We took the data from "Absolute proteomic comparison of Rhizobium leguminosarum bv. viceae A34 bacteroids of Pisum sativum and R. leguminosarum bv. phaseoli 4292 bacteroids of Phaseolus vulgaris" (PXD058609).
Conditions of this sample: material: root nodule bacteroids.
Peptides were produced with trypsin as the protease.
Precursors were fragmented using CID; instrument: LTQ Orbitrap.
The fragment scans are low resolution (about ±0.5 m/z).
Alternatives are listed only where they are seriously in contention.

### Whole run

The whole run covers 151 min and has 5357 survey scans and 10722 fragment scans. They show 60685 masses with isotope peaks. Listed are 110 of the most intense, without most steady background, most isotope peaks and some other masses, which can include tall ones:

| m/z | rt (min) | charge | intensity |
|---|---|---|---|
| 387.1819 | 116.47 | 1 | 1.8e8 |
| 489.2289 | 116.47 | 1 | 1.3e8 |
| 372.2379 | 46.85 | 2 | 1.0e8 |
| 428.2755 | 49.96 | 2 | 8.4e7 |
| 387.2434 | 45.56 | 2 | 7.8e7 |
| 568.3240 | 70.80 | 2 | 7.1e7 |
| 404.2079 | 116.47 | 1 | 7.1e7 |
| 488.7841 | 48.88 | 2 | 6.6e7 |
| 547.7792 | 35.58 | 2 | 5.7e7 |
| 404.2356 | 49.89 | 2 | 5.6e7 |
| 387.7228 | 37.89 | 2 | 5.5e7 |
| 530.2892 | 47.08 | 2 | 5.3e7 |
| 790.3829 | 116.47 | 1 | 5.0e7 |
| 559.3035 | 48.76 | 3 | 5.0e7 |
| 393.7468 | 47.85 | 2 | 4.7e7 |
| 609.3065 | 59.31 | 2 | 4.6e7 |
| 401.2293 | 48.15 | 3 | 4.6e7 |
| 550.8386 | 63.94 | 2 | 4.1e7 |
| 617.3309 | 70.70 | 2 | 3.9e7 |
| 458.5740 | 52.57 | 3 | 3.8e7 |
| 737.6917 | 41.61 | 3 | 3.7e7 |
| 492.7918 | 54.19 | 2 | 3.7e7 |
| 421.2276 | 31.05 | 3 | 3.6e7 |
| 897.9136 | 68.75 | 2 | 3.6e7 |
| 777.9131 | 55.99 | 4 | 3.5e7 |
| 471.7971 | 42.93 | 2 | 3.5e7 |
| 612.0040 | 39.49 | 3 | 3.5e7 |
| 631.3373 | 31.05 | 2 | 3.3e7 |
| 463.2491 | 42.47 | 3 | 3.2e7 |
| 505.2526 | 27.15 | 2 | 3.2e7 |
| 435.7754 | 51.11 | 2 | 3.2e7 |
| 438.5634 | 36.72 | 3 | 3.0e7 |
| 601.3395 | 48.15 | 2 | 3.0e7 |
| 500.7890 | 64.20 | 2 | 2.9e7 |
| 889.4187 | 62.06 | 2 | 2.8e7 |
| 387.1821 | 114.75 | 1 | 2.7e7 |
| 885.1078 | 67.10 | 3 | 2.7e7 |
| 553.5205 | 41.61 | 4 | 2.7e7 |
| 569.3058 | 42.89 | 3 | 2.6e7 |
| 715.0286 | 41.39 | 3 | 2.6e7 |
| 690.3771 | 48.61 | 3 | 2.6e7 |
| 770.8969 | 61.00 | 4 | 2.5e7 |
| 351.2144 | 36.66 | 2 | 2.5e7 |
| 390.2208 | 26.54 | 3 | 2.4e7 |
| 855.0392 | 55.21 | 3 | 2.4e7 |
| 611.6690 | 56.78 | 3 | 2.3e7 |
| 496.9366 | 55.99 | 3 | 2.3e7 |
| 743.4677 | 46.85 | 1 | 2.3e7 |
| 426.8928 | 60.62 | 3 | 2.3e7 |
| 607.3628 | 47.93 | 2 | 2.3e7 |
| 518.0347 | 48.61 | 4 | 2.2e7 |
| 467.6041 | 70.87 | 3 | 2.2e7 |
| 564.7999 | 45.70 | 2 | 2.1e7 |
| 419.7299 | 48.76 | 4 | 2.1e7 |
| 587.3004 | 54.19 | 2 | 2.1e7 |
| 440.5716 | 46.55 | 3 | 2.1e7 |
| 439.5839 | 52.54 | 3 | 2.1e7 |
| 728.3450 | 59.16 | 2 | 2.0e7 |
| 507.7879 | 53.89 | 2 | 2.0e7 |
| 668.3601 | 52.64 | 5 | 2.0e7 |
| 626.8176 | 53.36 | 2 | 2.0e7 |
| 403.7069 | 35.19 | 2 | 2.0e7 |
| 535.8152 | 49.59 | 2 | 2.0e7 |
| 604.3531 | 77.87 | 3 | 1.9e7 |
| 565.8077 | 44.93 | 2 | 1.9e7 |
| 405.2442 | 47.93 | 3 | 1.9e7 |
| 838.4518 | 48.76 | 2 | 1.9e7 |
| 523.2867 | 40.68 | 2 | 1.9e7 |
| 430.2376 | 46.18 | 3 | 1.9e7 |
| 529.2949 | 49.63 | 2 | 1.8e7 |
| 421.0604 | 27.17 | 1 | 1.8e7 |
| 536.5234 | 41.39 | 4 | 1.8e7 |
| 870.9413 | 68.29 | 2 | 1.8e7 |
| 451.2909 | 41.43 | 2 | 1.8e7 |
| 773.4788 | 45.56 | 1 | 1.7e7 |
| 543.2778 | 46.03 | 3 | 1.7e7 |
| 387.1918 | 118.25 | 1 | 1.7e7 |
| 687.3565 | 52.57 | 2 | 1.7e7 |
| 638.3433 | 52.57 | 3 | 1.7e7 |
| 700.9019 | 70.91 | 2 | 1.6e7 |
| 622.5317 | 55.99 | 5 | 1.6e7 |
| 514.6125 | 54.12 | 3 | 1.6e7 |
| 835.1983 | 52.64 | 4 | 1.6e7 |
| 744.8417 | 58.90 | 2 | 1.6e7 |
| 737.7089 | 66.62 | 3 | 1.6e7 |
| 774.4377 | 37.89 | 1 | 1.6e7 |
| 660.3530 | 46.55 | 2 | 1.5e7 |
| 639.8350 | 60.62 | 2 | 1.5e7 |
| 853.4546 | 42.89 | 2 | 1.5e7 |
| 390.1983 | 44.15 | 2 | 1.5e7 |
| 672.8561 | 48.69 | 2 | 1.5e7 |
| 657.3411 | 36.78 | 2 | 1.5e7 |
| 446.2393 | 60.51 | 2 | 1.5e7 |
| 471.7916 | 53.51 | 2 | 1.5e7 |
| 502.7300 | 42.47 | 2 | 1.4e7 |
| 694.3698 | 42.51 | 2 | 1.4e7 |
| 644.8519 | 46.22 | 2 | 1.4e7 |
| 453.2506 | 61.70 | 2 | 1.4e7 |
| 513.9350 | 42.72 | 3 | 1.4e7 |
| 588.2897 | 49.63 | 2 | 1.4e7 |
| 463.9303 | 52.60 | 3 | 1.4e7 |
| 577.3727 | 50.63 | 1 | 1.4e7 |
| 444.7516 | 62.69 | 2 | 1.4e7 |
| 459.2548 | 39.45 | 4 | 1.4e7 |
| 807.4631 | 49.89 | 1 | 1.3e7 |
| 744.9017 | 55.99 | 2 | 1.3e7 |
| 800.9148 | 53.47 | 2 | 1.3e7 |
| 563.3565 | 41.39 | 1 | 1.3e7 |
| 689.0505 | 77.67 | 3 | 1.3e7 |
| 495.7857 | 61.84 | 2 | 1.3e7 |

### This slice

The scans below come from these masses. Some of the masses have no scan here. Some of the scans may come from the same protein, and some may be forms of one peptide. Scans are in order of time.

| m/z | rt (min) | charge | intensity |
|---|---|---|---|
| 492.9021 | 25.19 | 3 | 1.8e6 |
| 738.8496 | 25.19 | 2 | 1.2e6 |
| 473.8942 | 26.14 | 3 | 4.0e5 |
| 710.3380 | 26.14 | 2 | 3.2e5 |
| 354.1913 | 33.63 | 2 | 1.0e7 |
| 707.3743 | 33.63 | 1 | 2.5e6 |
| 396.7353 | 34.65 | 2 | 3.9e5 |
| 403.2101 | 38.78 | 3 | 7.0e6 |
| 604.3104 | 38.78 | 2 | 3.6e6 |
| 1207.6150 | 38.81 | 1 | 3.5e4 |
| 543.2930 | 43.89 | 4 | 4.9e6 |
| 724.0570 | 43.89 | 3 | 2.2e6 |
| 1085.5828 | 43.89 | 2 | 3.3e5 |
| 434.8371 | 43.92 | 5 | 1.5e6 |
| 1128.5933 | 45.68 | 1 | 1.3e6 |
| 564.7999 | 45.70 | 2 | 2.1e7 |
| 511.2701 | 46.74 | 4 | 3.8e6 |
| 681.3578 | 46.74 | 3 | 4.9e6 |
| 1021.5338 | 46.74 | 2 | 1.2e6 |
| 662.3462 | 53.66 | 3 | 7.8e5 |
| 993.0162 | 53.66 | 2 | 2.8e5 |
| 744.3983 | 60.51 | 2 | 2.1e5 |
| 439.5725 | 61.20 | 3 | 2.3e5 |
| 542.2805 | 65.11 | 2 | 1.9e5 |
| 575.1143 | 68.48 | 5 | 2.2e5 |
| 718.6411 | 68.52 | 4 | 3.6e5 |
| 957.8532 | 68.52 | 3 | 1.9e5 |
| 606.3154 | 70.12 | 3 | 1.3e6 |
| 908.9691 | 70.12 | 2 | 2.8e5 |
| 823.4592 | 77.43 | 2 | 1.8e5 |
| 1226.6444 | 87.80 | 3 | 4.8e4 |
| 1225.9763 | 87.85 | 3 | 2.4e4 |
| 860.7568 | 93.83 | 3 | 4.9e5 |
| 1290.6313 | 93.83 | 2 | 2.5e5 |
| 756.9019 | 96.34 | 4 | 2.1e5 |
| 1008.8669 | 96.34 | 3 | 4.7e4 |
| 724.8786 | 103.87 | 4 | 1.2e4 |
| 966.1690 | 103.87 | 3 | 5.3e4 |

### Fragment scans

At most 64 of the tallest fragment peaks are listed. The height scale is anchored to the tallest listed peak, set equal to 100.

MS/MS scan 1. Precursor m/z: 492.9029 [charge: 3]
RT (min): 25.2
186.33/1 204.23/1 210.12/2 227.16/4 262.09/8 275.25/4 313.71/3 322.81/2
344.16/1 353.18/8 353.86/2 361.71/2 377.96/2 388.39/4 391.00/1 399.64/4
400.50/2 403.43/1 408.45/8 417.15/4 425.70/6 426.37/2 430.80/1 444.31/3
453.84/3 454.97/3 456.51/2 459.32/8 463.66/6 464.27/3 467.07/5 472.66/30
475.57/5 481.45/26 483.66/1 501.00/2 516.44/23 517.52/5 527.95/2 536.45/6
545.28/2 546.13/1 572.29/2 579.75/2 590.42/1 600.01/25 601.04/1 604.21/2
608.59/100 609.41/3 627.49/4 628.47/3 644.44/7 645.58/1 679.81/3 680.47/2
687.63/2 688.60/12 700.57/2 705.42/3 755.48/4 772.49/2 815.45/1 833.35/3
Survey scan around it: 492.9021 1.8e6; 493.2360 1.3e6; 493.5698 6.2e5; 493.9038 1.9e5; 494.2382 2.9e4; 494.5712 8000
Peptide: TC(+57.02)GRDDQQGAIAGK [almost certain, 99%]
Protein: ABC transporter substrate-binding protein (A4U53_19940, A0A179BUD8)
Labelled peaks: b2 at 262.09; y3 at 275.25; y7++ at 322.81; b6++ at 353.18; y4 at 388.39; b7-H2O++ at 408.45; b7++ at 417.15; y9++ at 444.31; y5 at 459.32; b8-H2O++ or b8-NH3++ at 472.66; b8++ at 481.45; y6 at 516.44; y6 isotope at 517.52; y12++ at 608.59; y7 at 644.44; y7 isotope at 645.58; y13++ at 688.60; b6 at 705.42; b7 at 833.35

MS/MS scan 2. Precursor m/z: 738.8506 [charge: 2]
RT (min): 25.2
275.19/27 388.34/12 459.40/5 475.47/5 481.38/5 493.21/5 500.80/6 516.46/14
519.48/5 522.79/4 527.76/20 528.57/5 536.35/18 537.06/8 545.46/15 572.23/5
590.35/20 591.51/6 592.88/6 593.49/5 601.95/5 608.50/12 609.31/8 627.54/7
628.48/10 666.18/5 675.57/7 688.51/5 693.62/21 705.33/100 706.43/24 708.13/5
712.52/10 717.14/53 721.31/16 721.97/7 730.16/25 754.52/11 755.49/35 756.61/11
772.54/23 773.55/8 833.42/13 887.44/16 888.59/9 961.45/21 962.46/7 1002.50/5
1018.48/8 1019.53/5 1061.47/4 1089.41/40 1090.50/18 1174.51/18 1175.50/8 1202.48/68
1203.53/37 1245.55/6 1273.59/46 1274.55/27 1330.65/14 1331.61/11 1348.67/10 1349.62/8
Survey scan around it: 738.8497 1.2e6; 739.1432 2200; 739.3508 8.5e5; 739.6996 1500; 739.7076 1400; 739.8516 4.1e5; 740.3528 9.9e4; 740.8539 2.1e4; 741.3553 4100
Same neutral mass as scan 1, at another charge and at about the same time. Shared peaks include that scan's b6, b7, y3, y4, y5, y6, y12++ and y13++.
Peptide: TC(+57.02)GRDDQQGAIAGK [almost certain, 99%]
Protein: ABC transporter substrate-binding protein (A4U53_19940, A0A179BUD8)
Labelled peaks: y3 at 275.19; y4 at 388.34; y5 at 459.40; b4 at 475.47; y6 at 516.46; b10++ at 545.46; b5-H2O at 572.23; b5 at 590.35; b5 isotope at 591.51; y12++ at 608.50; y7-NH3 at 627.54; y13++ at 688.51; b6 at 705.33; b6 isotope at 706.43; parent-H2O++ at 730.16; y8-H2O at 754.52; y8-NH3 at 755.49; y8-NH3 isotope at 756.61; y8 at 772.54; y8 isotope at 773.55; b7 at 833.42; y9 at 887.44; y9 isotope at 888.59; b8 at 961.45; b8 isotope at 962.46; y10 at 1002.50; b9 at 1018.48; b9 isotope at 1019.53; a10 at 1061.47; b10 at 1089.41; b10 isotope at 1090.50; b11 at 1202.48; b11 isotope at 1203.53; a12 at 1245.55; b12 at 1273.59; b12 isotope at 1274.55; b13 at 1330.65; b13 isotope at 1331.61

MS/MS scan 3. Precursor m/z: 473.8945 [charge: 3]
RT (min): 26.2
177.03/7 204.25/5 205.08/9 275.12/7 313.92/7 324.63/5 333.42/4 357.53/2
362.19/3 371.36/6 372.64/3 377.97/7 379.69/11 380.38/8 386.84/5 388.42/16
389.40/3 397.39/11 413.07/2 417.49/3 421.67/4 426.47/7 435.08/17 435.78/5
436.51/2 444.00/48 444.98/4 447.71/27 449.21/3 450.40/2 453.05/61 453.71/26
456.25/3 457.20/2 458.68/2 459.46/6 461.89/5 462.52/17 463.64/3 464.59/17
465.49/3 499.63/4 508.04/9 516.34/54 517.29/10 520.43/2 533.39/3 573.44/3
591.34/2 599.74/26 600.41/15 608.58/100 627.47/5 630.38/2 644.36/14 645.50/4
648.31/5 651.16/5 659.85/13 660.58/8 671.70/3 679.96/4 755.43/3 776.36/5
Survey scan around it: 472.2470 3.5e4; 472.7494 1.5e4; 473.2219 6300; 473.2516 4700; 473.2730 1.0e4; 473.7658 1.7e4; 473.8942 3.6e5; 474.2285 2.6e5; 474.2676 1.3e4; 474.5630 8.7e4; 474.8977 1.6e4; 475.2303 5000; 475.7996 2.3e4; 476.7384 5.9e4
Relative to scan 2, this peptide measures about 57.02 Da lighter. Recurring here: that scan's y3, y6 and y12++. Moved by the same mass, divided by the ion's charge: scan 2's b6 to 648.31, b7 to 776.36, y13++ to 659.85.
Peptide: TCGRDDQQGAIAGK [almost certain, 99%]
Protein: ABC transporter substrate-binding protein (A4U53_19940, A0A179BUD8)
Labelled peaks: b2 at 205.08; y3 at 275.12; b7-H2O++ at 379.69; y4 or b7++ at 388.42; y9++ or b8-H2O++ at 444.00; b8++ at 453.05; y6 at 516.34; y6 isotope at 517.29; y12++ at 608.58; y7 at 644.36; y7 isotope at 645.50; b6 at 648.31; y13++ at 659.85; b7 at 776.36

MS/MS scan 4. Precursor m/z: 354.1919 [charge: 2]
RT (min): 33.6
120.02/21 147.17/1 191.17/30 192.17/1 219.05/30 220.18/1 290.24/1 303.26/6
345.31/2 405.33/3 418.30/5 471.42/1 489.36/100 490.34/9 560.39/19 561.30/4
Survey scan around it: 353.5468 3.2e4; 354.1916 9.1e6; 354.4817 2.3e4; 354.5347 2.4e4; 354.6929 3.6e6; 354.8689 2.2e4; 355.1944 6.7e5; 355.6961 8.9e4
Peptide: FAADGVK [almost certain, 99%]
Protein: ABC transporter substrate-binding protein (A4U53_19940, A0A179BUD8)
Labelled peaks: y1 at 147.17; a2 at 191.17; b2 at 219.05; b3 at 290.24; y3 at 303.26; b4 at 405.33; y4 at 418.30; y5 at 489.36; y5 isotope at 490.34; y6 at 560.39; b6 at 561.30

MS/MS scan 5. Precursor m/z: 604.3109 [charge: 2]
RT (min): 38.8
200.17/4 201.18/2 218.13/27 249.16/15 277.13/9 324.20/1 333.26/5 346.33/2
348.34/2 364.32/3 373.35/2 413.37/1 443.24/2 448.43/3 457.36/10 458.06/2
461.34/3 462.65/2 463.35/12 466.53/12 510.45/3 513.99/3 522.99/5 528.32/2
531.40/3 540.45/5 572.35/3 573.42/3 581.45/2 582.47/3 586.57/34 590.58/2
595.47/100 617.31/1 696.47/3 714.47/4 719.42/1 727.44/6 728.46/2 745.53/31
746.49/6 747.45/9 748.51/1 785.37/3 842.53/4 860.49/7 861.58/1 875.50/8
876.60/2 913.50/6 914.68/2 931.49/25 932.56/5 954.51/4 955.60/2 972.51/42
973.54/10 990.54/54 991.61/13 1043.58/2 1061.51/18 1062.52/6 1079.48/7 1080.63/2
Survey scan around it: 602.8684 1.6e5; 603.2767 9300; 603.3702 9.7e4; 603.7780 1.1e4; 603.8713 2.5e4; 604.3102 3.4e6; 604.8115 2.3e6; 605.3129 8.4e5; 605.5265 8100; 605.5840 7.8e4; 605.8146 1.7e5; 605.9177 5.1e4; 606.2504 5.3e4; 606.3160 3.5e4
Peptide: YLADHFKDAK [almost certain, 99%]
Protein: ABC transporter substrate-binding protein (A4U53_19940, A0A179BUD8)
Labelled peaks: y2-H2O at 200.17; y2 at 218.13; a2 at 249.16; b2 at 277.13; y3 at 333.26; b3 at 348.34; y6++ at 373.35; y4-H2O at 443.24; y8-H2O++ at 457.36; y4 at 461.34; b4 at 463.35; y8++ at 466.53; a5 at 572.35; b5-H2O at 582.47; parent-H2O++ at 595.47; y6-H2O at 727.44; y6 at 745.53; y6 isotope at 746.49; b6 at 747.45; b6 isotope at 748.51; y7-H2O at 842.53; y7 at 860.49; y7 isotope at 861.58; b7 at 875.50; b7 isotope at 876.60; y8-H2O at 913.50; y8-H2O isotope at 914.68; y8 at 931.49; y8 isotope at 932.56; b8-H2O at 972.51; b8 at 990.54; b8 isotope at 991.61; b9-H2O at 1043.58; b9 at 1061.51; b9 isotope at 1062.52

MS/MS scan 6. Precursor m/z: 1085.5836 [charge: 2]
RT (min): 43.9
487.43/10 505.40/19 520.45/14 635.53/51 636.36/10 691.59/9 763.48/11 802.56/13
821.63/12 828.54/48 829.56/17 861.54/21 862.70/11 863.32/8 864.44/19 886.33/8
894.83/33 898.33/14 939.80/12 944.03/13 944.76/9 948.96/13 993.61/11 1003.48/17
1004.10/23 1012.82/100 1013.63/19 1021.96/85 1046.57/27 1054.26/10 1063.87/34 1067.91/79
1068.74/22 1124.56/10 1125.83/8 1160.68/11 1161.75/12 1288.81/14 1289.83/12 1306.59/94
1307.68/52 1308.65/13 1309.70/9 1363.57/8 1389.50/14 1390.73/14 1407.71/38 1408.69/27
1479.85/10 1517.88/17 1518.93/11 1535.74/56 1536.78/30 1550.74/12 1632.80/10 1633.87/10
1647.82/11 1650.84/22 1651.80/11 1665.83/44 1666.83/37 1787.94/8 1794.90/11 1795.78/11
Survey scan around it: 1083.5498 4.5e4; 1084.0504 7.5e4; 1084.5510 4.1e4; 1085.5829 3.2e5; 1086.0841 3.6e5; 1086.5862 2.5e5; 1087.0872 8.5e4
Peptide: IAVVHDKTPYGQGLADETKK [almost certain, 99%]
Protein: ABC transporter substrate-binding protein (A4U53_19940, A0A179BUD8)
Labelled peaks: y4 at 505.40; b5 at 520.45; b6 at 635.53; b6 isotope at 636.36; y6 at 691.59; b7 at 763.48; y8 at 861.54; y8 isotope at 862.70; b8 at 864.44; y16-NH3++ at 886.33; y16++ at 894.83; y17++ at 944.03; y18++ at 993.61; b19++ at 1012.82; y10 at 1046.57; b10 at 1124.56; y12 at 1306.59; y12 isotope at 1307.68; y13-NH3 at 1390.73; y13 at 1407.71; y13 isotope at 1408.69; b14 at 1479.85; y14-H2O at 1517.88; y14-H2O isotope at 1518.93; y14 at 1535.74; y14 isotope at 1536.78; b15 at 1550.74; y15-H2O at 1632.80; y15-NH3 at 1633.87; b16-H2O at 1647.82; y15 at 1650.84; y15 isotope at 1651.80; b16 at 1665.83; b16 isotope at 1666.83; y16 at 1787.94; b17 at 1794.90; b17 isotope at 1795.78

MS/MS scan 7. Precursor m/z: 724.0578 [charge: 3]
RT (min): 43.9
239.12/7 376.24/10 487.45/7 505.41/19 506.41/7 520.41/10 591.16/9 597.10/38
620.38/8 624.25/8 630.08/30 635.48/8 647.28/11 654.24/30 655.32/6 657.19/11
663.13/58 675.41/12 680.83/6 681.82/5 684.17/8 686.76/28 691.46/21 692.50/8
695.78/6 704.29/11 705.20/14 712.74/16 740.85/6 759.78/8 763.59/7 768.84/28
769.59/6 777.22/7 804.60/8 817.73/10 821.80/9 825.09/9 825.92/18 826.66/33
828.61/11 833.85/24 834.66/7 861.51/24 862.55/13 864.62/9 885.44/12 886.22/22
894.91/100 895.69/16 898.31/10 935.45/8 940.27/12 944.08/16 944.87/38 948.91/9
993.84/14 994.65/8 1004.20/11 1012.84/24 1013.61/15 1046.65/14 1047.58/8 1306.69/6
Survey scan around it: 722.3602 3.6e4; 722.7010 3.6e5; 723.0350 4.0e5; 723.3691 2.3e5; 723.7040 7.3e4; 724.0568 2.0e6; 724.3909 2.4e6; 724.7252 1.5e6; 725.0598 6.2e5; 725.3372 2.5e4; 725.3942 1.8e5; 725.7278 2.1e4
Same neutral mass as scan 6, at another charge and at about the same time. Shared peaks include scan 6's y4, y6, y8, y10, y12, y16++, y17++ and y18++.
Peptide: IAVVHDKTPYGQGLADETKK [almost certain, 99%]
Protein: ABC transporter substrate-binding protein (A4U53_19940, A0A179BUD8)
Labelled peaks: y3 at 376.24; y4-H2O at 487.45; y4 at 505.41; y4 isotope at 506.41; b5 at 520.41; y16+++ at 597.10; y5 at 620.38; y17+++ at 630.08; b6 at 635.48; y12++ at 654.24; y18+++ at 663.13; b13++ at 684.17; y19+++ at 686.76; y6 at 691.46; y6 isotope at 692.50; y13++ at 704.29; b14++ at 740.85; b7 at 763.59; y14++ at 768.84; y7 at 804.60; y15++ at 825.92; b16++ at 833.85; y8 at 861.51; y8 isotope at 862.55; b8 at 864.62; y16++ at 894.91; b17++ at 898.31; y17++ at 944.08; b18++ at 948.91; y18++ at 993.84; b19++ at 1012.84; y10 at 1046.65; y10 isotope at 1047.58; y12 at 1306.69

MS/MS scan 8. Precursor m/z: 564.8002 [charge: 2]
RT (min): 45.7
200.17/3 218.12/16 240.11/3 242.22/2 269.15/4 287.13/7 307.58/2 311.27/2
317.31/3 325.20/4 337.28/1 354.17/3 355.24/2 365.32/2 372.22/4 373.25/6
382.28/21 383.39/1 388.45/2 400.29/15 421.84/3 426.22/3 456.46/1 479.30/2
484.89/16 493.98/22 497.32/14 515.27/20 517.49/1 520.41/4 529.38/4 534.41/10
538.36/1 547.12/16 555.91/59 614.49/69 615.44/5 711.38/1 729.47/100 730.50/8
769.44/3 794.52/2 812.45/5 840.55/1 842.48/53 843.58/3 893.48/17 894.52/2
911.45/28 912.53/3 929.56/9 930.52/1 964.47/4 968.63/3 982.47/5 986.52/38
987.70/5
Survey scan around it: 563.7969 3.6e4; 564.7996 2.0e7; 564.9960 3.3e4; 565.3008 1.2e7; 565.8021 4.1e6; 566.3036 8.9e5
Peptide: AAGSLDPEAVAK [almost certain, 99%]
Protein: ABC transporter substrate-binding protein (A4U53_19940, A0A179BUD8)
Labelled peaks: y2 at 218.12; b4-H2O at 269.15; b4 at 287.13; y3 at 317.31; a5 at 372.22; b5-H2O at 382.28; b5-H2O isotope at 383.39; b5 at 400.29; y8++ at 421.84; y10-H2O++ at 484.89; y10++ at 493.98; b6-H2O at 497.32; b6 at 515.27; y11++ at 529.38; parent-H2O++ at 555.91; y6 at 614.49; y6 isotope at 615.44; y7 at 729.47; y7 isotope at 730.50; b9 at 812.45; y8 at 842.48; y8 isotope at 843.58; b10-H2O at 893.48; b10-H2O isotope at 894.52; b10 at 911.45; y9 at 929.56; y9 isotope at 930.52; b11-H2O at 964.47; y10-H2O at 968.63; b11 at 982.47; y10 at 986.52; y10 isotope at 987.70

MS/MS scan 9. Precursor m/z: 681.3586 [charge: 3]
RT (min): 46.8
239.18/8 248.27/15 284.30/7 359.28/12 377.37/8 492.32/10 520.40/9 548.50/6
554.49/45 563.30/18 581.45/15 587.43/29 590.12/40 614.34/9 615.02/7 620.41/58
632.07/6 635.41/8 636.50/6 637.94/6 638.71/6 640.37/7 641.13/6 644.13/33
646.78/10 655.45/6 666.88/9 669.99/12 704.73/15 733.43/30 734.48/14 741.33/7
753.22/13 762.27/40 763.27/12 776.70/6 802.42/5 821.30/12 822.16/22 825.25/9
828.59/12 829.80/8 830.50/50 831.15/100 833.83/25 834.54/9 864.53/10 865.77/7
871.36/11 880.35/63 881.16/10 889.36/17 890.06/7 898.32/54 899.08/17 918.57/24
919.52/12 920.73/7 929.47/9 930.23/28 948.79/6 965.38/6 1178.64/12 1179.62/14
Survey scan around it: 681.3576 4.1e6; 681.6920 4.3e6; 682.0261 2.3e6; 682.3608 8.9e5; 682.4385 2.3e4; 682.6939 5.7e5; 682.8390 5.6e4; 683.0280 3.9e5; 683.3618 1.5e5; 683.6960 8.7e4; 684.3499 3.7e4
Against scan 7, this peptide measures about 128.10 Da lighter. Shared peaks include scan 7's b5, b6, b8, b16++, b17++ and b18++. Moved by the same mass: scan 7's y3 to 248.27 (y2 here), y4 to 377.37 (y3 here), y5 to 492.32 (y4 here), y6 to 563.30 (y5 here), y8 to 733.43 (y7 here).
Peptide: IAVVHDKTPYGQGLADETK [almost certain, 99%]
Protein: ABC transporter substrate-binding protein (A4U53_19940, A0A179BUD8)
Labelled peaks: y2 at 248.27; b3 at 284.30; y3-H2O at 359.28; y3 at 377.37; y4 at 492.32; b5 at 520.40; y5 at 563.30; y11++ at 590.12; y17+++ at 620.41; b6 at 635.41; y12++ at 640.37; y18+++ at 644.13; b12++ at 655.45; y13++ at 704.73; y7 at 733.43; y7 isotope at 734.48; y14++ at 762.27; y15++ at 830.50; b16++ at 833.83; b8 at 864.53; y16++ at 880.35; b17++ at 898.32; y9 at 918.57; y9 isotope at 919.52; y17++ at 929.47; b18++ at 948.79; y18++ at 965.38; y11 at 1178.64

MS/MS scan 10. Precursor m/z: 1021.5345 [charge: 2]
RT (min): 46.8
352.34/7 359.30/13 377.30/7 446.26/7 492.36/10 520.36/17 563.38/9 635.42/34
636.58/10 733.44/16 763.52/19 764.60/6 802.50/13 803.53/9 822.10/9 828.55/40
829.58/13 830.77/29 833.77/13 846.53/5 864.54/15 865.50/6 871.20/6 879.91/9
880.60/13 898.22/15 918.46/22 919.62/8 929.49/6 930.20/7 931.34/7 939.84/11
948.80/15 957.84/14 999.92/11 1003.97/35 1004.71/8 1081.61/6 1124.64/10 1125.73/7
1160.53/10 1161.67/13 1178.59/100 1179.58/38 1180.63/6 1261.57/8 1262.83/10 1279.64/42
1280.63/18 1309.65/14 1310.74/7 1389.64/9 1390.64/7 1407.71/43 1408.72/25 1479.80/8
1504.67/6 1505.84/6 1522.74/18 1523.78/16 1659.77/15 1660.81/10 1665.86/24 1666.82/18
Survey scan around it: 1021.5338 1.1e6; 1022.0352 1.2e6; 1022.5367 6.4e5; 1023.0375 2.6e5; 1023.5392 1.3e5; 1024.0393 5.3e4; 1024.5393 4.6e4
The same neutral mass as scan 9, in a different charge state and at about the same time. Shared peaks include scan 9's y3, y5, y7, y9, y11, y15++, y16++ and y17++.
Peptide: IAVVHDKTPYGQGLADETK [almost certain, 99%]
Protein: ABC transporter substrate-binding protein (A4U53_19940, A0A179BUD8)
Labelled peaks: y3-H2O at 359.30; y3 at 377.30; a5 or y4 at 492.36; b5 at 520.36; y5 at 563.38; b6 at 635.42; b6 isotope at 636.58; y7 at 733.44; b7 at 763.52; b7 isotope at 764.60; y15++ at 830.77; b8-H2O at 846.53; b8 at 864.54; b8 isotope at 865.50; y16-H2O++ at 871.20; y16++ at 879.91; b17++ at 898.22; y9 at 918.46; y9 isotope at 919.62; y17++ at 929.49; y10 at 1081.61; b10 at 1124.64; b10 isotope at 1125.73; y11-H2O at 1160.53; y11 at 1178.59; y11 isotope at 1179.58; y12-H2O at 1261.57; y12 at 1279.64; y12 isotope at 1280.63; b12 at 1309.65; b12 isotope at 1310.74; y13-H2O at 1389.64; y13 at 1407.71; y13 isotope at 1408.72; b14 at 1479.80; y14-H2O at 1504.67; y14-H2O isotope at 1505.84; y14 at 1522.74; y14 isotope at 1523.78; y15 at 1659.77; y15 isotope at 1660.81; b16 at 1665.86; b16 isotope at 1666.82

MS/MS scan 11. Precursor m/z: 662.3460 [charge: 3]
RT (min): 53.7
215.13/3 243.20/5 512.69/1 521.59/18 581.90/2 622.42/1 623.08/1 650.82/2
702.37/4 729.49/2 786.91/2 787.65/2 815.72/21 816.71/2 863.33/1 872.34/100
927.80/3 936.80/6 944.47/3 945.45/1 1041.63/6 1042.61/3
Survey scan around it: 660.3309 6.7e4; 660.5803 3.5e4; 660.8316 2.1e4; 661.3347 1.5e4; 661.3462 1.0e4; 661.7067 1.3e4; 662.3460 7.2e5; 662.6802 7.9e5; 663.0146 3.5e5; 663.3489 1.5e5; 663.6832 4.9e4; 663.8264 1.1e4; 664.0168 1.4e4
Peptide: IELGDDVSDPKQGISVANK [more likely than not, 70%]; or LELGDDVSDPKQGISVANK [less likely, 30%]
Protein: ABC transporter substrate-binding protein (A4U53_19940, A0A179BUD8)
Labelled peaks for the leading candidate: a2 at 215.13; y10++ or b10++ at 521.59; y17+++ at 581.90; y16++ at 815.72; y17++ at 872.34; y18++ at 936.80

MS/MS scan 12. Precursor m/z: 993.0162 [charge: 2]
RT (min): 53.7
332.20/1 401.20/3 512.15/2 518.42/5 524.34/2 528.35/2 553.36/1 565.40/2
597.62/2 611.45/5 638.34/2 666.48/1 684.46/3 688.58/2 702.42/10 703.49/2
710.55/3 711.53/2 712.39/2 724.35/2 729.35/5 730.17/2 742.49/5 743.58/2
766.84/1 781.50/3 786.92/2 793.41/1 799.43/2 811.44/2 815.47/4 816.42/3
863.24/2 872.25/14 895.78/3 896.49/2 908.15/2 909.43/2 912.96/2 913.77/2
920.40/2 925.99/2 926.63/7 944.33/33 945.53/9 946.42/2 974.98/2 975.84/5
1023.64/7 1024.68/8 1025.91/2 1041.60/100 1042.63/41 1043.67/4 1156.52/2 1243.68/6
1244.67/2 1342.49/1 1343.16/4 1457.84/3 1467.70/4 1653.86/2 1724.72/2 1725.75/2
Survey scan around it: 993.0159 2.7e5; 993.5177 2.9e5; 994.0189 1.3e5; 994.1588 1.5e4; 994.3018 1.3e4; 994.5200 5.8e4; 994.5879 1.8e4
Peptide: IELGDDVSDPKQGISVANK [more likely than not, 70%]; or LELGDDVSDPKQGISVANK [less likely, 30%]
Protein: ABC transporter substrate-binding protein (A4U53_19940, A0A179BUD8)
Labelled peaks for the leading candidate: y5 at 518.42; b7-H2O at 724.35; y14++ at 729.35; b7 at 742.49; b7 isotope at 743.58; y8-NH3 at 799.43; b8-H2O at 811.44; y16++ at 815.47; y17++ at 872.25; y9-H2O at 926.63; b9 or y9 at 944.33; y10-NH3 at 1024.68; y10 at 1041.60; y10 isotope at 1042.63; y12 at 1243.68; y12 isotope at 1244.67; y14 at 1457.84; b14 at 1467.70; b16 at 1653.86

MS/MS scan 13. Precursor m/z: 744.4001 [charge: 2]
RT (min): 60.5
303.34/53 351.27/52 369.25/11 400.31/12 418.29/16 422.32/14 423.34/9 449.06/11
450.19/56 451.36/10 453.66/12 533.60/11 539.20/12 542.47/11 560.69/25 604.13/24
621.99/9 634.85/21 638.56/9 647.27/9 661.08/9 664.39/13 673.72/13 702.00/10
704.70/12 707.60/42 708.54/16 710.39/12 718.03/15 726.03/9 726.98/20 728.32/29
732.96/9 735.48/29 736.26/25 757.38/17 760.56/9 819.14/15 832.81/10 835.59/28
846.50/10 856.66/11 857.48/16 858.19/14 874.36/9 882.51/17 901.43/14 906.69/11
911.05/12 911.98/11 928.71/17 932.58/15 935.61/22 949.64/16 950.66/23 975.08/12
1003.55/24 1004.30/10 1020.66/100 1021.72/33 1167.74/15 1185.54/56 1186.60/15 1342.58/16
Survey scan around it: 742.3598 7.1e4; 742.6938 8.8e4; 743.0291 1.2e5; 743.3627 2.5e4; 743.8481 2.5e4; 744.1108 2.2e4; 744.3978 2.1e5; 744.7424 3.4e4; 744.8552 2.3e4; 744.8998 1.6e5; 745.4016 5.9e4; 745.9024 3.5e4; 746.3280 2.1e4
Relative to scan 4, the neutral mass is about 780.42 Da heavier. Shared peaks include scan 4's y3 and y4. Moved by the same mass: scan 4's b4 to 1185.54 (b12 here).
Peptide: (-17.03)-QGISVANKFAADGVK [almost certain, 99%]
Protein: ABC transporter substrate-binding protein (A4U53_19940, A0A179BUD8)
Labelled peaks: y3 at 303.34; b4-H2O at 351.27; b4 at 369.25; y4-H2O at 400.31; y4 at 418.29; b5-H2O at 450.19; b6 at 539.20; y6-H2O at 542.47; y11++ or y6 at 560.69; y12++ at 604.13; y7 at 707.60; y7 isotope at 708.54; parent-H2O++ at 735.48; y8 at 835.59; b9 at 928.71; y9-NH3 at 932.58; y9 at 949.64; y10 at 1020.66; y10 isotope at 1021.72; b12-H2O at 1167.74; b12 at 1185.54; b12 isotope at 1186.60

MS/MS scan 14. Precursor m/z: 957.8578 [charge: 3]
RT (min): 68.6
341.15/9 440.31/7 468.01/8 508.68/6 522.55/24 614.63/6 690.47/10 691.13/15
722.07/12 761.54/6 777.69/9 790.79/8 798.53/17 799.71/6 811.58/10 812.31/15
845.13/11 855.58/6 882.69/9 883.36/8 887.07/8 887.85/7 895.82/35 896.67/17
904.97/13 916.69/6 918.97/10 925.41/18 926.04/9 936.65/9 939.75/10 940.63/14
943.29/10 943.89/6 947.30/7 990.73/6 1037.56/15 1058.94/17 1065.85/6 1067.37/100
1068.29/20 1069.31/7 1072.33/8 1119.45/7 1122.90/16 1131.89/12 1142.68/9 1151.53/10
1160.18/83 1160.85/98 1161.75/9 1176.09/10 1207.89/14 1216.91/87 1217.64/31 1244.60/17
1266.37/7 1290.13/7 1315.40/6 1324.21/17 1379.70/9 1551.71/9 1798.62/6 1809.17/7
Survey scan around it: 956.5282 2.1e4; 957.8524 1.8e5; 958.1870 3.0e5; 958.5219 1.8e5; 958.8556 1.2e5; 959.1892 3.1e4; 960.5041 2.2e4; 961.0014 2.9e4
Peptide: IINVIGEPIDQKGDLTTEHYLPIHR [almost certain, 99%]
Protein: ATP synthase subunit beta (PHAVU_007G034800g, V7BAZ0, Phaseolus vulgaris)
Labelled peaks: b3 at 341.15; b4 at 440.31; y4 at 522.55; y11++ at 690.47; y6 at 798.53; y6 isotope at 799.71; y21+++ at 811.58; b16-H2O++ at 845.13; y23+++ at 882.69; y15++ or b17++ at 904.97; b19++ at 1037.56; y18++ at 1067.37; b20++ at 1119.45; y19++ at 1131.89; y20++ at 1160.18; b21++ at 1176.09; y21++ at 1216.91; y22++ at 1266.37; y11 at 1379.70; y13 at 1551.71

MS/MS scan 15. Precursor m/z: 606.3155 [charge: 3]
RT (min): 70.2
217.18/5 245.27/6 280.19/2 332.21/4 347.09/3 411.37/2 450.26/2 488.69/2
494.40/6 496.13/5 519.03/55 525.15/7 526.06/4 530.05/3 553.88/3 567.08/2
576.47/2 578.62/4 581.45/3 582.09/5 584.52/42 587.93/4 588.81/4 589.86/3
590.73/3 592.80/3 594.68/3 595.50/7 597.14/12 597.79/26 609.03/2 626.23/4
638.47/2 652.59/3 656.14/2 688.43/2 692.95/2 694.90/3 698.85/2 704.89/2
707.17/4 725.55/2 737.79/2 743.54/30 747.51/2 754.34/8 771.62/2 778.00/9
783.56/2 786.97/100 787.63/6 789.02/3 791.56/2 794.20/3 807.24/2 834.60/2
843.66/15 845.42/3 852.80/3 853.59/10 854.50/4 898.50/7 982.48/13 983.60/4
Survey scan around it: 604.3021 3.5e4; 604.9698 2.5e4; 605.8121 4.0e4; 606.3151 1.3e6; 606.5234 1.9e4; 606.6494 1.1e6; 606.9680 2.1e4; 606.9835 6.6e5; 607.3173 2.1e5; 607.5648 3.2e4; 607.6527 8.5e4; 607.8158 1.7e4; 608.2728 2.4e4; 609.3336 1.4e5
Peptide: MLSPLILGTDHYETAR [almost certain, 99%]
Protein: ATP synthase subunit beta (PHAVU_007G034800g, V7BAZ0, Phaseolus vulgaris)
Labelled peaks: a2 at 217.18; b2 at 245.27; b3 at 332.21; y3 at 347.09; y14-H2O+++ at 519.03; y12++ at 694.90; y13++ at 743.54; y14++ at 786.97; y15++ at 843.66

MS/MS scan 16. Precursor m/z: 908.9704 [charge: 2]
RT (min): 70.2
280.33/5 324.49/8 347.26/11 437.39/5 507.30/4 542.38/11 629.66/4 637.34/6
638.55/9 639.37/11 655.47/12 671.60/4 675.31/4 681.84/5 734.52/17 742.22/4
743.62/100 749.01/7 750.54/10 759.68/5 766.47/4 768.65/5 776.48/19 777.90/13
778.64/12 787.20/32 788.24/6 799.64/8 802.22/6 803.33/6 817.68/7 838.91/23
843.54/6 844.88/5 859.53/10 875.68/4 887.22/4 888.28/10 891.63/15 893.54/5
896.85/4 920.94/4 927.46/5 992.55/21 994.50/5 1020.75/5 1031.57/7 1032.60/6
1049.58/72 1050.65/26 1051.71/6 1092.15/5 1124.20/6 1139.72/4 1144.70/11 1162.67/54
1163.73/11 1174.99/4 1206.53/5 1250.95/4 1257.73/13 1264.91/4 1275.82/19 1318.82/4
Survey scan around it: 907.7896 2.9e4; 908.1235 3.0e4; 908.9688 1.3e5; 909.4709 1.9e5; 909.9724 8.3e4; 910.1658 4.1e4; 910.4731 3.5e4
Same neutral mass as scan 15, at another charge and at about the same time. Recurring here: that scan's y3, y13++, y14++ and y15++.
Peptide: MLSPLILGTDHYETAR [almost certain, 99%]
Protein: ATP synthase subunit beta (PHAVU_007G034800g, V7BAZ0, Phaseolus vulgaris)
Labelled peaks: y3 at 347.26; b5 at 542.38; y11++ at 638.55; y5 at 639.37; b6 at 655.47; y13-H2O++ at 734.52; y13++ at 743.62; b7-H2O at 750.54; b7 at 768.65; y6 at 776.48; y14++ at 787.20; y15++ at 843.54; y7 at 891.63; y8 at 992.55; y9-H2O at 1031.57; y9 at 1049.58; y9 isotope at 1050.65; y10-H2O at 1144.70; y10 at 1162.67; y10 isotope at 1163.73; y11-H2O at 1257.73; y11 at 1275.82

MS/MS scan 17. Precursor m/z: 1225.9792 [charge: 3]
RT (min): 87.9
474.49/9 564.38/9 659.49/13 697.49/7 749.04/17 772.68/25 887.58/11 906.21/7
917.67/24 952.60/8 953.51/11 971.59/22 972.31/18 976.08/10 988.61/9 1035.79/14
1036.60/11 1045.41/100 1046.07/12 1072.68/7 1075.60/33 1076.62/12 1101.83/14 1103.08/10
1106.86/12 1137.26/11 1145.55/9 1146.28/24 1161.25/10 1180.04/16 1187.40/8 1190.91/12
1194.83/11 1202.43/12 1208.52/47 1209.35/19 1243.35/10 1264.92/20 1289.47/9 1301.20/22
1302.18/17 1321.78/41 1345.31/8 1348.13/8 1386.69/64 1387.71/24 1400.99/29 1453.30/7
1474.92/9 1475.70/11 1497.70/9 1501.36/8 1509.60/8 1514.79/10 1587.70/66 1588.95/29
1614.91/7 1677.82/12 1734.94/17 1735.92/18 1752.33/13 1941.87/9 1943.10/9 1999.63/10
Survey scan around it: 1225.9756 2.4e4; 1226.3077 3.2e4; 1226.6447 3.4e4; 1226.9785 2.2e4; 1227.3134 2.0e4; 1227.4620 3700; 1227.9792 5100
Peptide: FTQANSEVSALLGRIPSAVGYQPTLSTDLGGLQER [almost certain, 99%]
Protein: ATP synthase subunit beta (PHAVU_007G034800g, V7BAZ0, Phaseolus vulgaris)
Labelled peaks: y6 at 659.49; y7 at 772.68; y8 at 887.58; y17++ at 917.67; b19++ or y9-NH3 at 971.59; y9 at 988.61; y20++ at 1045.41; b21-H2O++ at 1072.68; y10 at 1075.60; y10 isotope at 1076.62; y21++ at 1101.83; b22++ at 1145.55; y22++ at 1180.04; y23++ at 1208.52; y24++ at 1264.92; b25++ at 1301.20; y13 at 1386.69; y13 isotope at 1387.71; b14 at 1474.92; b29++ at 1509.60; y14 at 1514.79; b15 at 1587.70; y31++ at 1614.91; y15 at 1677.82; y16 at 1734.94; y16 isotope at 1735.92

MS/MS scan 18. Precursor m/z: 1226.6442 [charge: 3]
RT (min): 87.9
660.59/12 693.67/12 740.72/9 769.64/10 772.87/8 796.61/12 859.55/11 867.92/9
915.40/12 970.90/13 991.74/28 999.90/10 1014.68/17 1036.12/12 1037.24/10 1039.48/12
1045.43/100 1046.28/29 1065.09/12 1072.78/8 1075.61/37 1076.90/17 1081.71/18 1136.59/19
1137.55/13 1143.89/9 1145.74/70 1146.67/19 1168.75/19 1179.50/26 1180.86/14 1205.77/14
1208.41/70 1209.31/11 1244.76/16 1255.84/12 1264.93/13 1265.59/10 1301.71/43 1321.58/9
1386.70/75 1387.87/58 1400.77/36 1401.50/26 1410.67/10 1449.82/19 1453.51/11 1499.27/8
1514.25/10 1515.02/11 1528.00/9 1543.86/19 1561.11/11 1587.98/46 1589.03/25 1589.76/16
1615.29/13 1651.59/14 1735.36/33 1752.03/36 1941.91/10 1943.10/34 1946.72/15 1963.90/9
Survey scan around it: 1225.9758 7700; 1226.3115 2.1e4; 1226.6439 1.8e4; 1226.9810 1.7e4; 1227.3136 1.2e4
Peptide: FTQANSEVSALLGRIPSAVGYQPTLSTDLGGLQER isolated at M+2 [about even, 40%]; or FTQANSEVSALLGRIPSAVGYQ(+0.98)PTLSTDLGGLQER isolated at M+1 [less likely, 35%]; or FTQAN(+0.98)SEVSALLGRIPSAVGYQPTLSTDLGGLQER isolated at M+1 [less likely, 10%]
Protein: ATP synthase subunit beta (PHAVU_007G034800g, V7BAZ0, Phaseolus vulgaris)
Labelled peaks for the leading candidate: b8-H2O at 859.55; y20++ at 1045.43; b21-H2O++ at 1072.78; y10 at 1075.61; b21++ at 1081.71; b22++ at 1145.74; y23++ at 1208.41; b24++ or b12-NH3 at 1244.76; y24++ at 1264.93; y25++ at 1321.58; y13 at 1386.70; y13 isotope at 1387.87; y28++ at 1449.82; y29++ at 1514.25; b15 at 1587.98; b15 isotope at 1589.03; y31++ at 1615.29

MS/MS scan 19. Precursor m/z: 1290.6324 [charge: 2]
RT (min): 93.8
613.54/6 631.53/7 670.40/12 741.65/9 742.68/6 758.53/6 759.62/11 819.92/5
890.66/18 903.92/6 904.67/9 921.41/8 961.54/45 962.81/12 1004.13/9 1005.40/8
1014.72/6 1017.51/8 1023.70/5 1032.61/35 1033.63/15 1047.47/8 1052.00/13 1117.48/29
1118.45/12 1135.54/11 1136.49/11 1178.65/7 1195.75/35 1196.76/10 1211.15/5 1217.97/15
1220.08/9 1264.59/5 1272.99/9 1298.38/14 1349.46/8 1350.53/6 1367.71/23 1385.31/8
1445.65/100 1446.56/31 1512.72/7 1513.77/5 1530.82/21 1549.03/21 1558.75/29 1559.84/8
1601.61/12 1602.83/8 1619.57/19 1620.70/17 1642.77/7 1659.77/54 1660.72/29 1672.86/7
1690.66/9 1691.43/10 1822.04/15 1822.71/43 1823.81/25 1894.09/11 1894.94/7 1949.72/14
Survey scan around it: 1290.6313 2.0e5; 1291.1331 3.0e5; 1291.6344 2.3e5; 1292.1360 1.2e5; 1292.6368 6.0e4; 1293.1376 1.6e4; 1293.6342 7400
Peptide: AAGFNPEAYTLYSYAAMQTIAGAAK [almost certain, 99%]
Protein: ABC transporter substrate-binding protein (A4U53_19940, A0A179BUD8)
Labelled peaks: y7 at 631.53; b7-NH3 at 670.40; b8 at 758.53; y8 at 759.62; y9 at 890.66; b9 at 921.41; y10 at 961.54; b10-NH3 at 1005.40; y11 at 1032.61; y11 isotope at 1033.63; b11-H2O or y21++ at 1117.48; b11 at 1135.54; y12-NH3 at 1178.65; y12 at 1195.75; y12 isotope at 1196.76; y13-H2O at 1264.59; b12 at 1298.38; b13-H2O at 1367.71; y14 at 1445.65; y14 isotope at 1446.56; y15 at 1558.75; y15 isotope at 1559.84; b15-H2O at 1601.61; b15 at 1619.57; b15 isotope at 1620.70; y16-NH3 at 1642.77; y16 at 1659.77; y16 isotope at 1660.72; b16-H2O at 1672.86; b16 at 1690.66; y17 at 1822.71; y17 isotope at 1823.81; y18 at 1894.09; y18 isotope at 1894.94; b18 at 1949.72

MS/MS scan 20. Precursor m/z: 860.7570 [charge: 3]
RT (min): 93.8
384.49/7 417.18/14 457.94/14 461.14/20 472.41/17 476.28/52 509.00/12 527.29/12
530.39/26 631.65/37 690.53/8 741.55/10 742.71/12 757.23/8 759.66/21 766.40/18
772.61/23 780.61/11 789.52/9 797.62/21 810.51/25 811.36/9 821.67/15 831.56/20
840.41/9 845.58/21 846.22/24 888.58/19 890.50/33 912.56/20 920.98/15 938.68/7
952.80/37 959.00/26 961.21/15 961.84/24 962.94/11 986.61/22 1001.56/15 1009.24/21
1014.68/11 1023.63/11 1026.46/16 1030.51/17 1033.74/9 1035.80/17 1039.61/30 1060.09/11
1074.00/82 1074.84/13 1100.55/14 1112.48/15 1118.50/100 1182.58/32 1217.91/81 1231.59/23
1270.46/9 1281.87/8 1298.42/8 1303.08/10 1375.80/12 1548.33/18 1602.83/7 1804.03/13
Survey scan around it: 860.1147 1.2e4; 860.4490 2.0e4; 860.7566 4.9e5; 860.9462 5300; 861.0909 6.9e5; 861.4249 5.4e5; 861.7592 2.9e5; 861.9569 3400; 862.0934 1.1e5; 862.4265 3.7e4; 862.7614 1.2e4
The same neutral mass as scan 19, in a different charge state and at about the same time. The peaks in common include that scan's y7, y8, y9 and y10.
Peptide: AAGFNPEAYTLYSYAAMQTIAGAAK [highly likely, 90%]
Protein: ABC transporter substrate-binding protein (A4U53_19940, A0A179BUD8)
Labelled peaks: y5 at 417.18; y6 at 530.39; y7 at 631.65; y8-H2O or b8-NH3 at 741.55; y8 at 759.66; b15++ at 810.51; y16-H2O++ at 821.67; b16++ at 846.22; y9 at 890.50; y18-H2O++ at 938.68; y10 at 961.84; y10 isotope at 962.94; y11-H2O at 1014.68; b19++ at 1026.46; b20-H2O++ at 1074.00; b21++ at 1118.50; b24++ at 1217.91; b12-NH3 at 1281.87; b15-NH3 at 1602.83

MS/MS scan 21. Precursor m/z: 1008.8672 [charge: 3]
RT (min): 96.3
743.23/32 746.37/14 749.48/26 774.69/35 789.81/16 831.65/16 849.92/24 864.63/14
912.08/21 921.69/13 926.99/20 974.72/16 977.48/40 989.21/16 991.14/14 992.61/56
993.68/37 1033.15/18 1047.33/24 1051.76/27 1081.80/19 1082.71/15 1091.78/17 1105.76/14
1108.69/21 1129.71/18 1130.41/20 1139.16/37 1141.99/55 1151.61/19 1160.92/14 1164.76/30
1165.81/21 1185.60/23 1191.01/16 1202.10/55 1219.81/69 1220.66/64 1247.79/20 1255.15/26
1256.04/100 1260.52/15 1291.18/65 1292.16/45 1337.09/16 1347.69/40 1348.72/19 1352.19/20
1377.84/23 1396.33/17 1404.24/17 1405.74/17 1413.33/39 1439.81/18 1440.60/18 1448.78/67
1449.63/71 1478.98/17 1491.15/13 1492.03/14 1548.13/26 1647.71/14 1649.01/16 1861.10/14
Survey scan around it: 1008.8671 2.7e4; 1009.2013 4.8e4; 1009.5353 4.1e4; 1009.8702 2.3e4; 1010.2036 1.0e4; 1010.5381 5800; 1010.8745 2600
Peptide: KAMNAAGVTEVIYEGINVGDKDFSALIAK [almost certain, 99%]
Protein: ABC transporter substrate-binding protein (A4U53_19940, A0A179BUD8)
Labelled peaks: b8 at 743.23; y14++ at 746.37; y7 at 749.48; y15++ at 774.69; y8 at 864.63; y18++ at 977.48; y9 at 992.61; y9 isotope at 993.68; b22-H2O++ at 1129.71; y21++ at 1141.99; y11 at 1164.76; y11 isotope at 1165.81; b12 at 1185.60; y22++ at 1191.01; y23++ at 1219.81; y24++ at 1255.15; b24++ at 1256.04; b25++ or y25++ at 1291.18; y26++ or b26++ at 1347.69; y13 at 1377.84; b27++ or y27-H2O++ at 1404.24; y27++ at 1413.33; b28++ or y28-H2O++ at 1439.81; y28++ at 1448.78; b16 at 1647.71; b18 at 1861.10

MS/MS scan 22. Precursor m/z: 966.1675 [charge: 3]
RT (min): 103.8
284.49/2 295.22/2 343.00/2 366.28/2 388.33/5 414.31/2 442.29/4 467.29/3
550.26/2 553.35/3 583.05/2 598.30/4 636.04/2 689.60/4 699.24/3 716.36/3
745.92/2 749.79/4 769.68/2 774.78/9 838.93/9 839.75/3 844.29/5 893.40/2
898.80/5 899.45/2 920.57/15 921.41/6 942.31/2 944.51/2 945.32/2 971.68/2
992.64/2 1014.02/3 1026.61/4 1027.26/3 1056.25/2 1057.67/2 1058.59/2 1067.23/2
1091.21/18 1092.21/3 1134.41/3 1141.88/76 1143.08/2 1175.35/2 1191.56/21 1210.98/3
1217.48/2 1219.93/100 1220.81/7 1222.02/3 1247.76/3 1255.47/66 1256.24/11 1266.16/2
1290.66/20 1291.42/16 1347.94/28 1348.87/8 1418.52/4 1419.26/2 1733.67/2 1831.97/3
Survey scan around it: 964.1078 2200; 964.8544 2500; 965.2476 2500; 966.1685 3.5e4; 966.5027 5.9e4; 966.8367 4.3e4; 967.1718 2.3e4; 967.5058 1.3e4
Compared with scan 21, this peptide measures about 128.10 Da lighter. The peaks in common include that scan's y7, y9, y15++, y21++, y23++ and y24++. Shifted by that mass: that scan's b12 to 1057.67 (b11 here).
Peptide: AMNAAGVTEVIYEGINVGDKDFSALIAK [almost certain, 99%]
Protein: ABC transporter substrate-binding protein (A4U53_19940, A0A179BUD8)
Labelled peaks: b4 at 388.33; b5-NH3 at 442.29; y13++ at 689.60; b8 at 716.36; y7 at 749.79; y15++ at 774.78; y16++ at 838.93; y17++ at 920.57; y9 at 992.64; y19++ at 1026.61; b11 at 1057.67; b11 isotope at 1058.59; y20++ at 1091.21; y21++ at 1141.88; y22++ or b23++ at 1191.56; y23-H2O++ at 1210.98; y23++ at 1219.93; y24++ at 1255.47; y25++ at 1290.66; y26++ at 1347.94

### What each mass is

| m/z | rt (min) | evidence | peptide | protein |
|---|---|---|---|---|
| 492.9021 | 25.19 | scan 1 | TC(+57.02)GRDDQQGAIAGK | ABC transporter substrate-binding protein (A0A179BUD8) |
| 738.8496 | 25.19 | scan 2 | TC(+57.02)GRDDQQGAIAGK | ABC transporter substrate-binding protein (A0A179BUD8) |
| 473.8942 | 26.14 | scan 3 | TCGRDDQQGAIAGK | ABC transporter substrate-binding protein (A0A179BUD8) |
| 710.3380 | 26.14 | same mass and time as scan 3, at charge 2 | TCGRDDQQGAIAGK | ABC transporter substrate-binding protein (A0A179BUD8) |
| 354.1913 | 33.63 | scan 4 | FAADGVK | ABC transporter substrate-binding protein (A0A179BUD8) |
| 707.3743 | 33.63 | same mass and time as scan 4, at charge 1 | FAADGVK | ABC transporter substrate-binding protein (A0A179BUD8) |
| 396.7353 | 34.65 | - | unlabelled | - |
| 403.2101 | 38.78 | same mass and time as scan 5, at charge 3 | YLADHFKDAK | ABC transporter substrate-binding protein (A0A179BUD8) |
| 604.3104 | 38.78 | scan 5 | YLADHFKDAK | ABC transporter substrate-binding protein (A0A179BUD8) |
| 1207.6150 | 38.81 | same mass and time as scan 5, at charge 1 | YLADHFKDAK | ABC transporter substrate-binding protein (A0A179BUD8) |
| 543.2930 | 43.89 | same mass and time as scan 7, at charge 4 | IAVVHDKTPYGQGLADETKK | ABC transporter substrate-binding protein (A0A179BUD8) |
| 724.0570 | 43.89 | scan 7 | IAVVHDKTPYGQGLADETKK | ABC transporter substrate-binding protein (A0A179BUD8) |
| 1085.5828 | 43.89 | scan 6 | IAVVHDKTPYGQGLADETKK | ABC transporter substrate-binding protein (A0A179BUD8) |
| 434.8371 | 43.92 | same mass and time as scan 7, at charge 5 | IAVVHDKTPYGQGLADETKK | ABC transporter substrate-binding protein (A0A179BUD8) |
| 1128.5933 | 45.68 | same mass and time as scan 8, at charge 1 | AAGSLDPEAVAK | ABC transporter substrate-binding protein (A0A179BUD8) |
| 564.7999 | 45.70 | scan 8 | AAGSLDPEAVAK | ABC transporter substrate-binding protein (A0A179BUD8) |
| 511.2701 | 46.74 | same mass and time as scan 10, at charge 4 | IAVVHDKTPYGQGLADETK | ABC transporter substrate-binding protein (A0A179BUD8) |
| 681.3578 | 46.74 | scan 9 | IAVVHDKTPYGQGLADETK | ABC transporter substrate-binding protein (A0A179BUD8) |
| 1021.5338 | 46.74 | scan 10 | IAVVHDKTPYGQGLADETK | ABC transporter substrate-binding protein (A0A179BUD8) |
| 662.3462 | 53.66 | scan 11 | IELGDDVSDPKQGISVANK (I or L uncertain) | ABC transporter substrate-binding protein (A0A179BUD8) |
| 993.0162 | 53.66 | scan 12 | IELGDDVSDPKQGISVANK (I or L uncertain) | ABC transporter substrate-binding protein (A0A179BUD8) |
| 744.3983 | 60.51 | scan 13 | (-17.03)-QGISVANKFAADGVK | ABC transporter substrate-binding protein (A0A179BUD8) |
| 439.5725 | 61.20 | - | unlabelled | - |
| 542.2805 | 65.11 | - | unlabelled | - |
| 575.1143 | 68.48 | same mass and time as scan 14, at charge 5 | IINVIGEPIDQKGDLTTEHYLPIHR | ATP synthase subunit beta (V7BAZ0) |
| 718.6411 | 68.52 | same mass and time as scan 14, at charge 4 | IINVIGEPIDQKGDLTTEHYLPIHR | ATP synthase subunit beta (V7BAZ0) |
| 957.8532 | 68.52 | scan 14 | IINVIGEPIDQKGDLTTEHYLPIHR | ATP synthase subunit beta (V7BAZ0) |
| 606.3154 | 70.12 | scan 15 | MLSPLILGTDHYETAR | ATP synthase subunit beta (V7BAZ0) |
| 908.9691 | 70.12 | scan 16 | MLSPLILGTDHYETAR | ATP synthase subunit beta (V7BAZ0) |
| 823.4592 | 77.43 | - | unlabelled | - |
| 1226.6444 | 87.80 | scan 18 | FTQANSEVSALLGRIPSAVGYQPTLSTDLGGLQER isolated at M+2 (uncertain) | ATP synthase subunit beta (V7BAZ0) |
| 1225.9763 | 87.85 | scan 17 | FTQANSEVSALLGRIPSAVGYQPTLSTDLGGLQER | ATP synthase subunit beta (V7BAZ0) |
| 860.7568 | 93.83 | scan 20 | AAGFNPEAYTLYSYAAMQTIAGAAK | ABC transporter substrate-binding protein (A0A179BUD8) |
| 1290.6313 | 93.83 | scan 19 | AAGFNPEAYTLYSYAAMQTIAGAAK | ABC transporter substrate-binding protein (A0A179BUD8) |
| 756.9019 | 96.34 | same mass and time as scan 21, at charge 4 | KAMNAAGVTEVIYEGINVGDKDFSALIAK | ABC transporter substrate-binding protein (A0A179BUD8) |
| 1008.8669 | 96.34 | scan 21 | KAMNAAGVTEVIYEGINVGDKDFSALIAK | ABC transporter substrate-binding protein (A0A179BUD8) |
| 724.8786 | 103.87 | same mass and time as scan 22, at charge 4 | AMNAAGVTEVIYEGINVGDKDFSALIAK | ABC transporter substrate-binding protein (A0A179BUD8) |
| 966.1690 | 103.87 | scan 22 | AMNAAGVTEVIYEGINVGDKDFSALIAK | ABC transporter substrate-binding protein (A0A179BUD8) |

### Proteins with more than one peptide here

- Scans 1, 2, 3, 4, 5, 6, 7, 8, 9, 10, 11, 12, 13, 19, 20, 21 and 22: 11 peptides of ABC transporter substrate-binding protein (A4U53_19940, A0A179BUD8). These scans cover residues 68-93, 139-210 and 289-325 of its 373 residues.
- Scans 14, 15, 16, 17 and 18: 3 peptides of ATP synthase subunit beta (PHAVU_007G034800g, V7BAZ0, Phaseolus vulgaris). These scans cover residues 170-194, 339-373 and 435-450 of its 558 residues.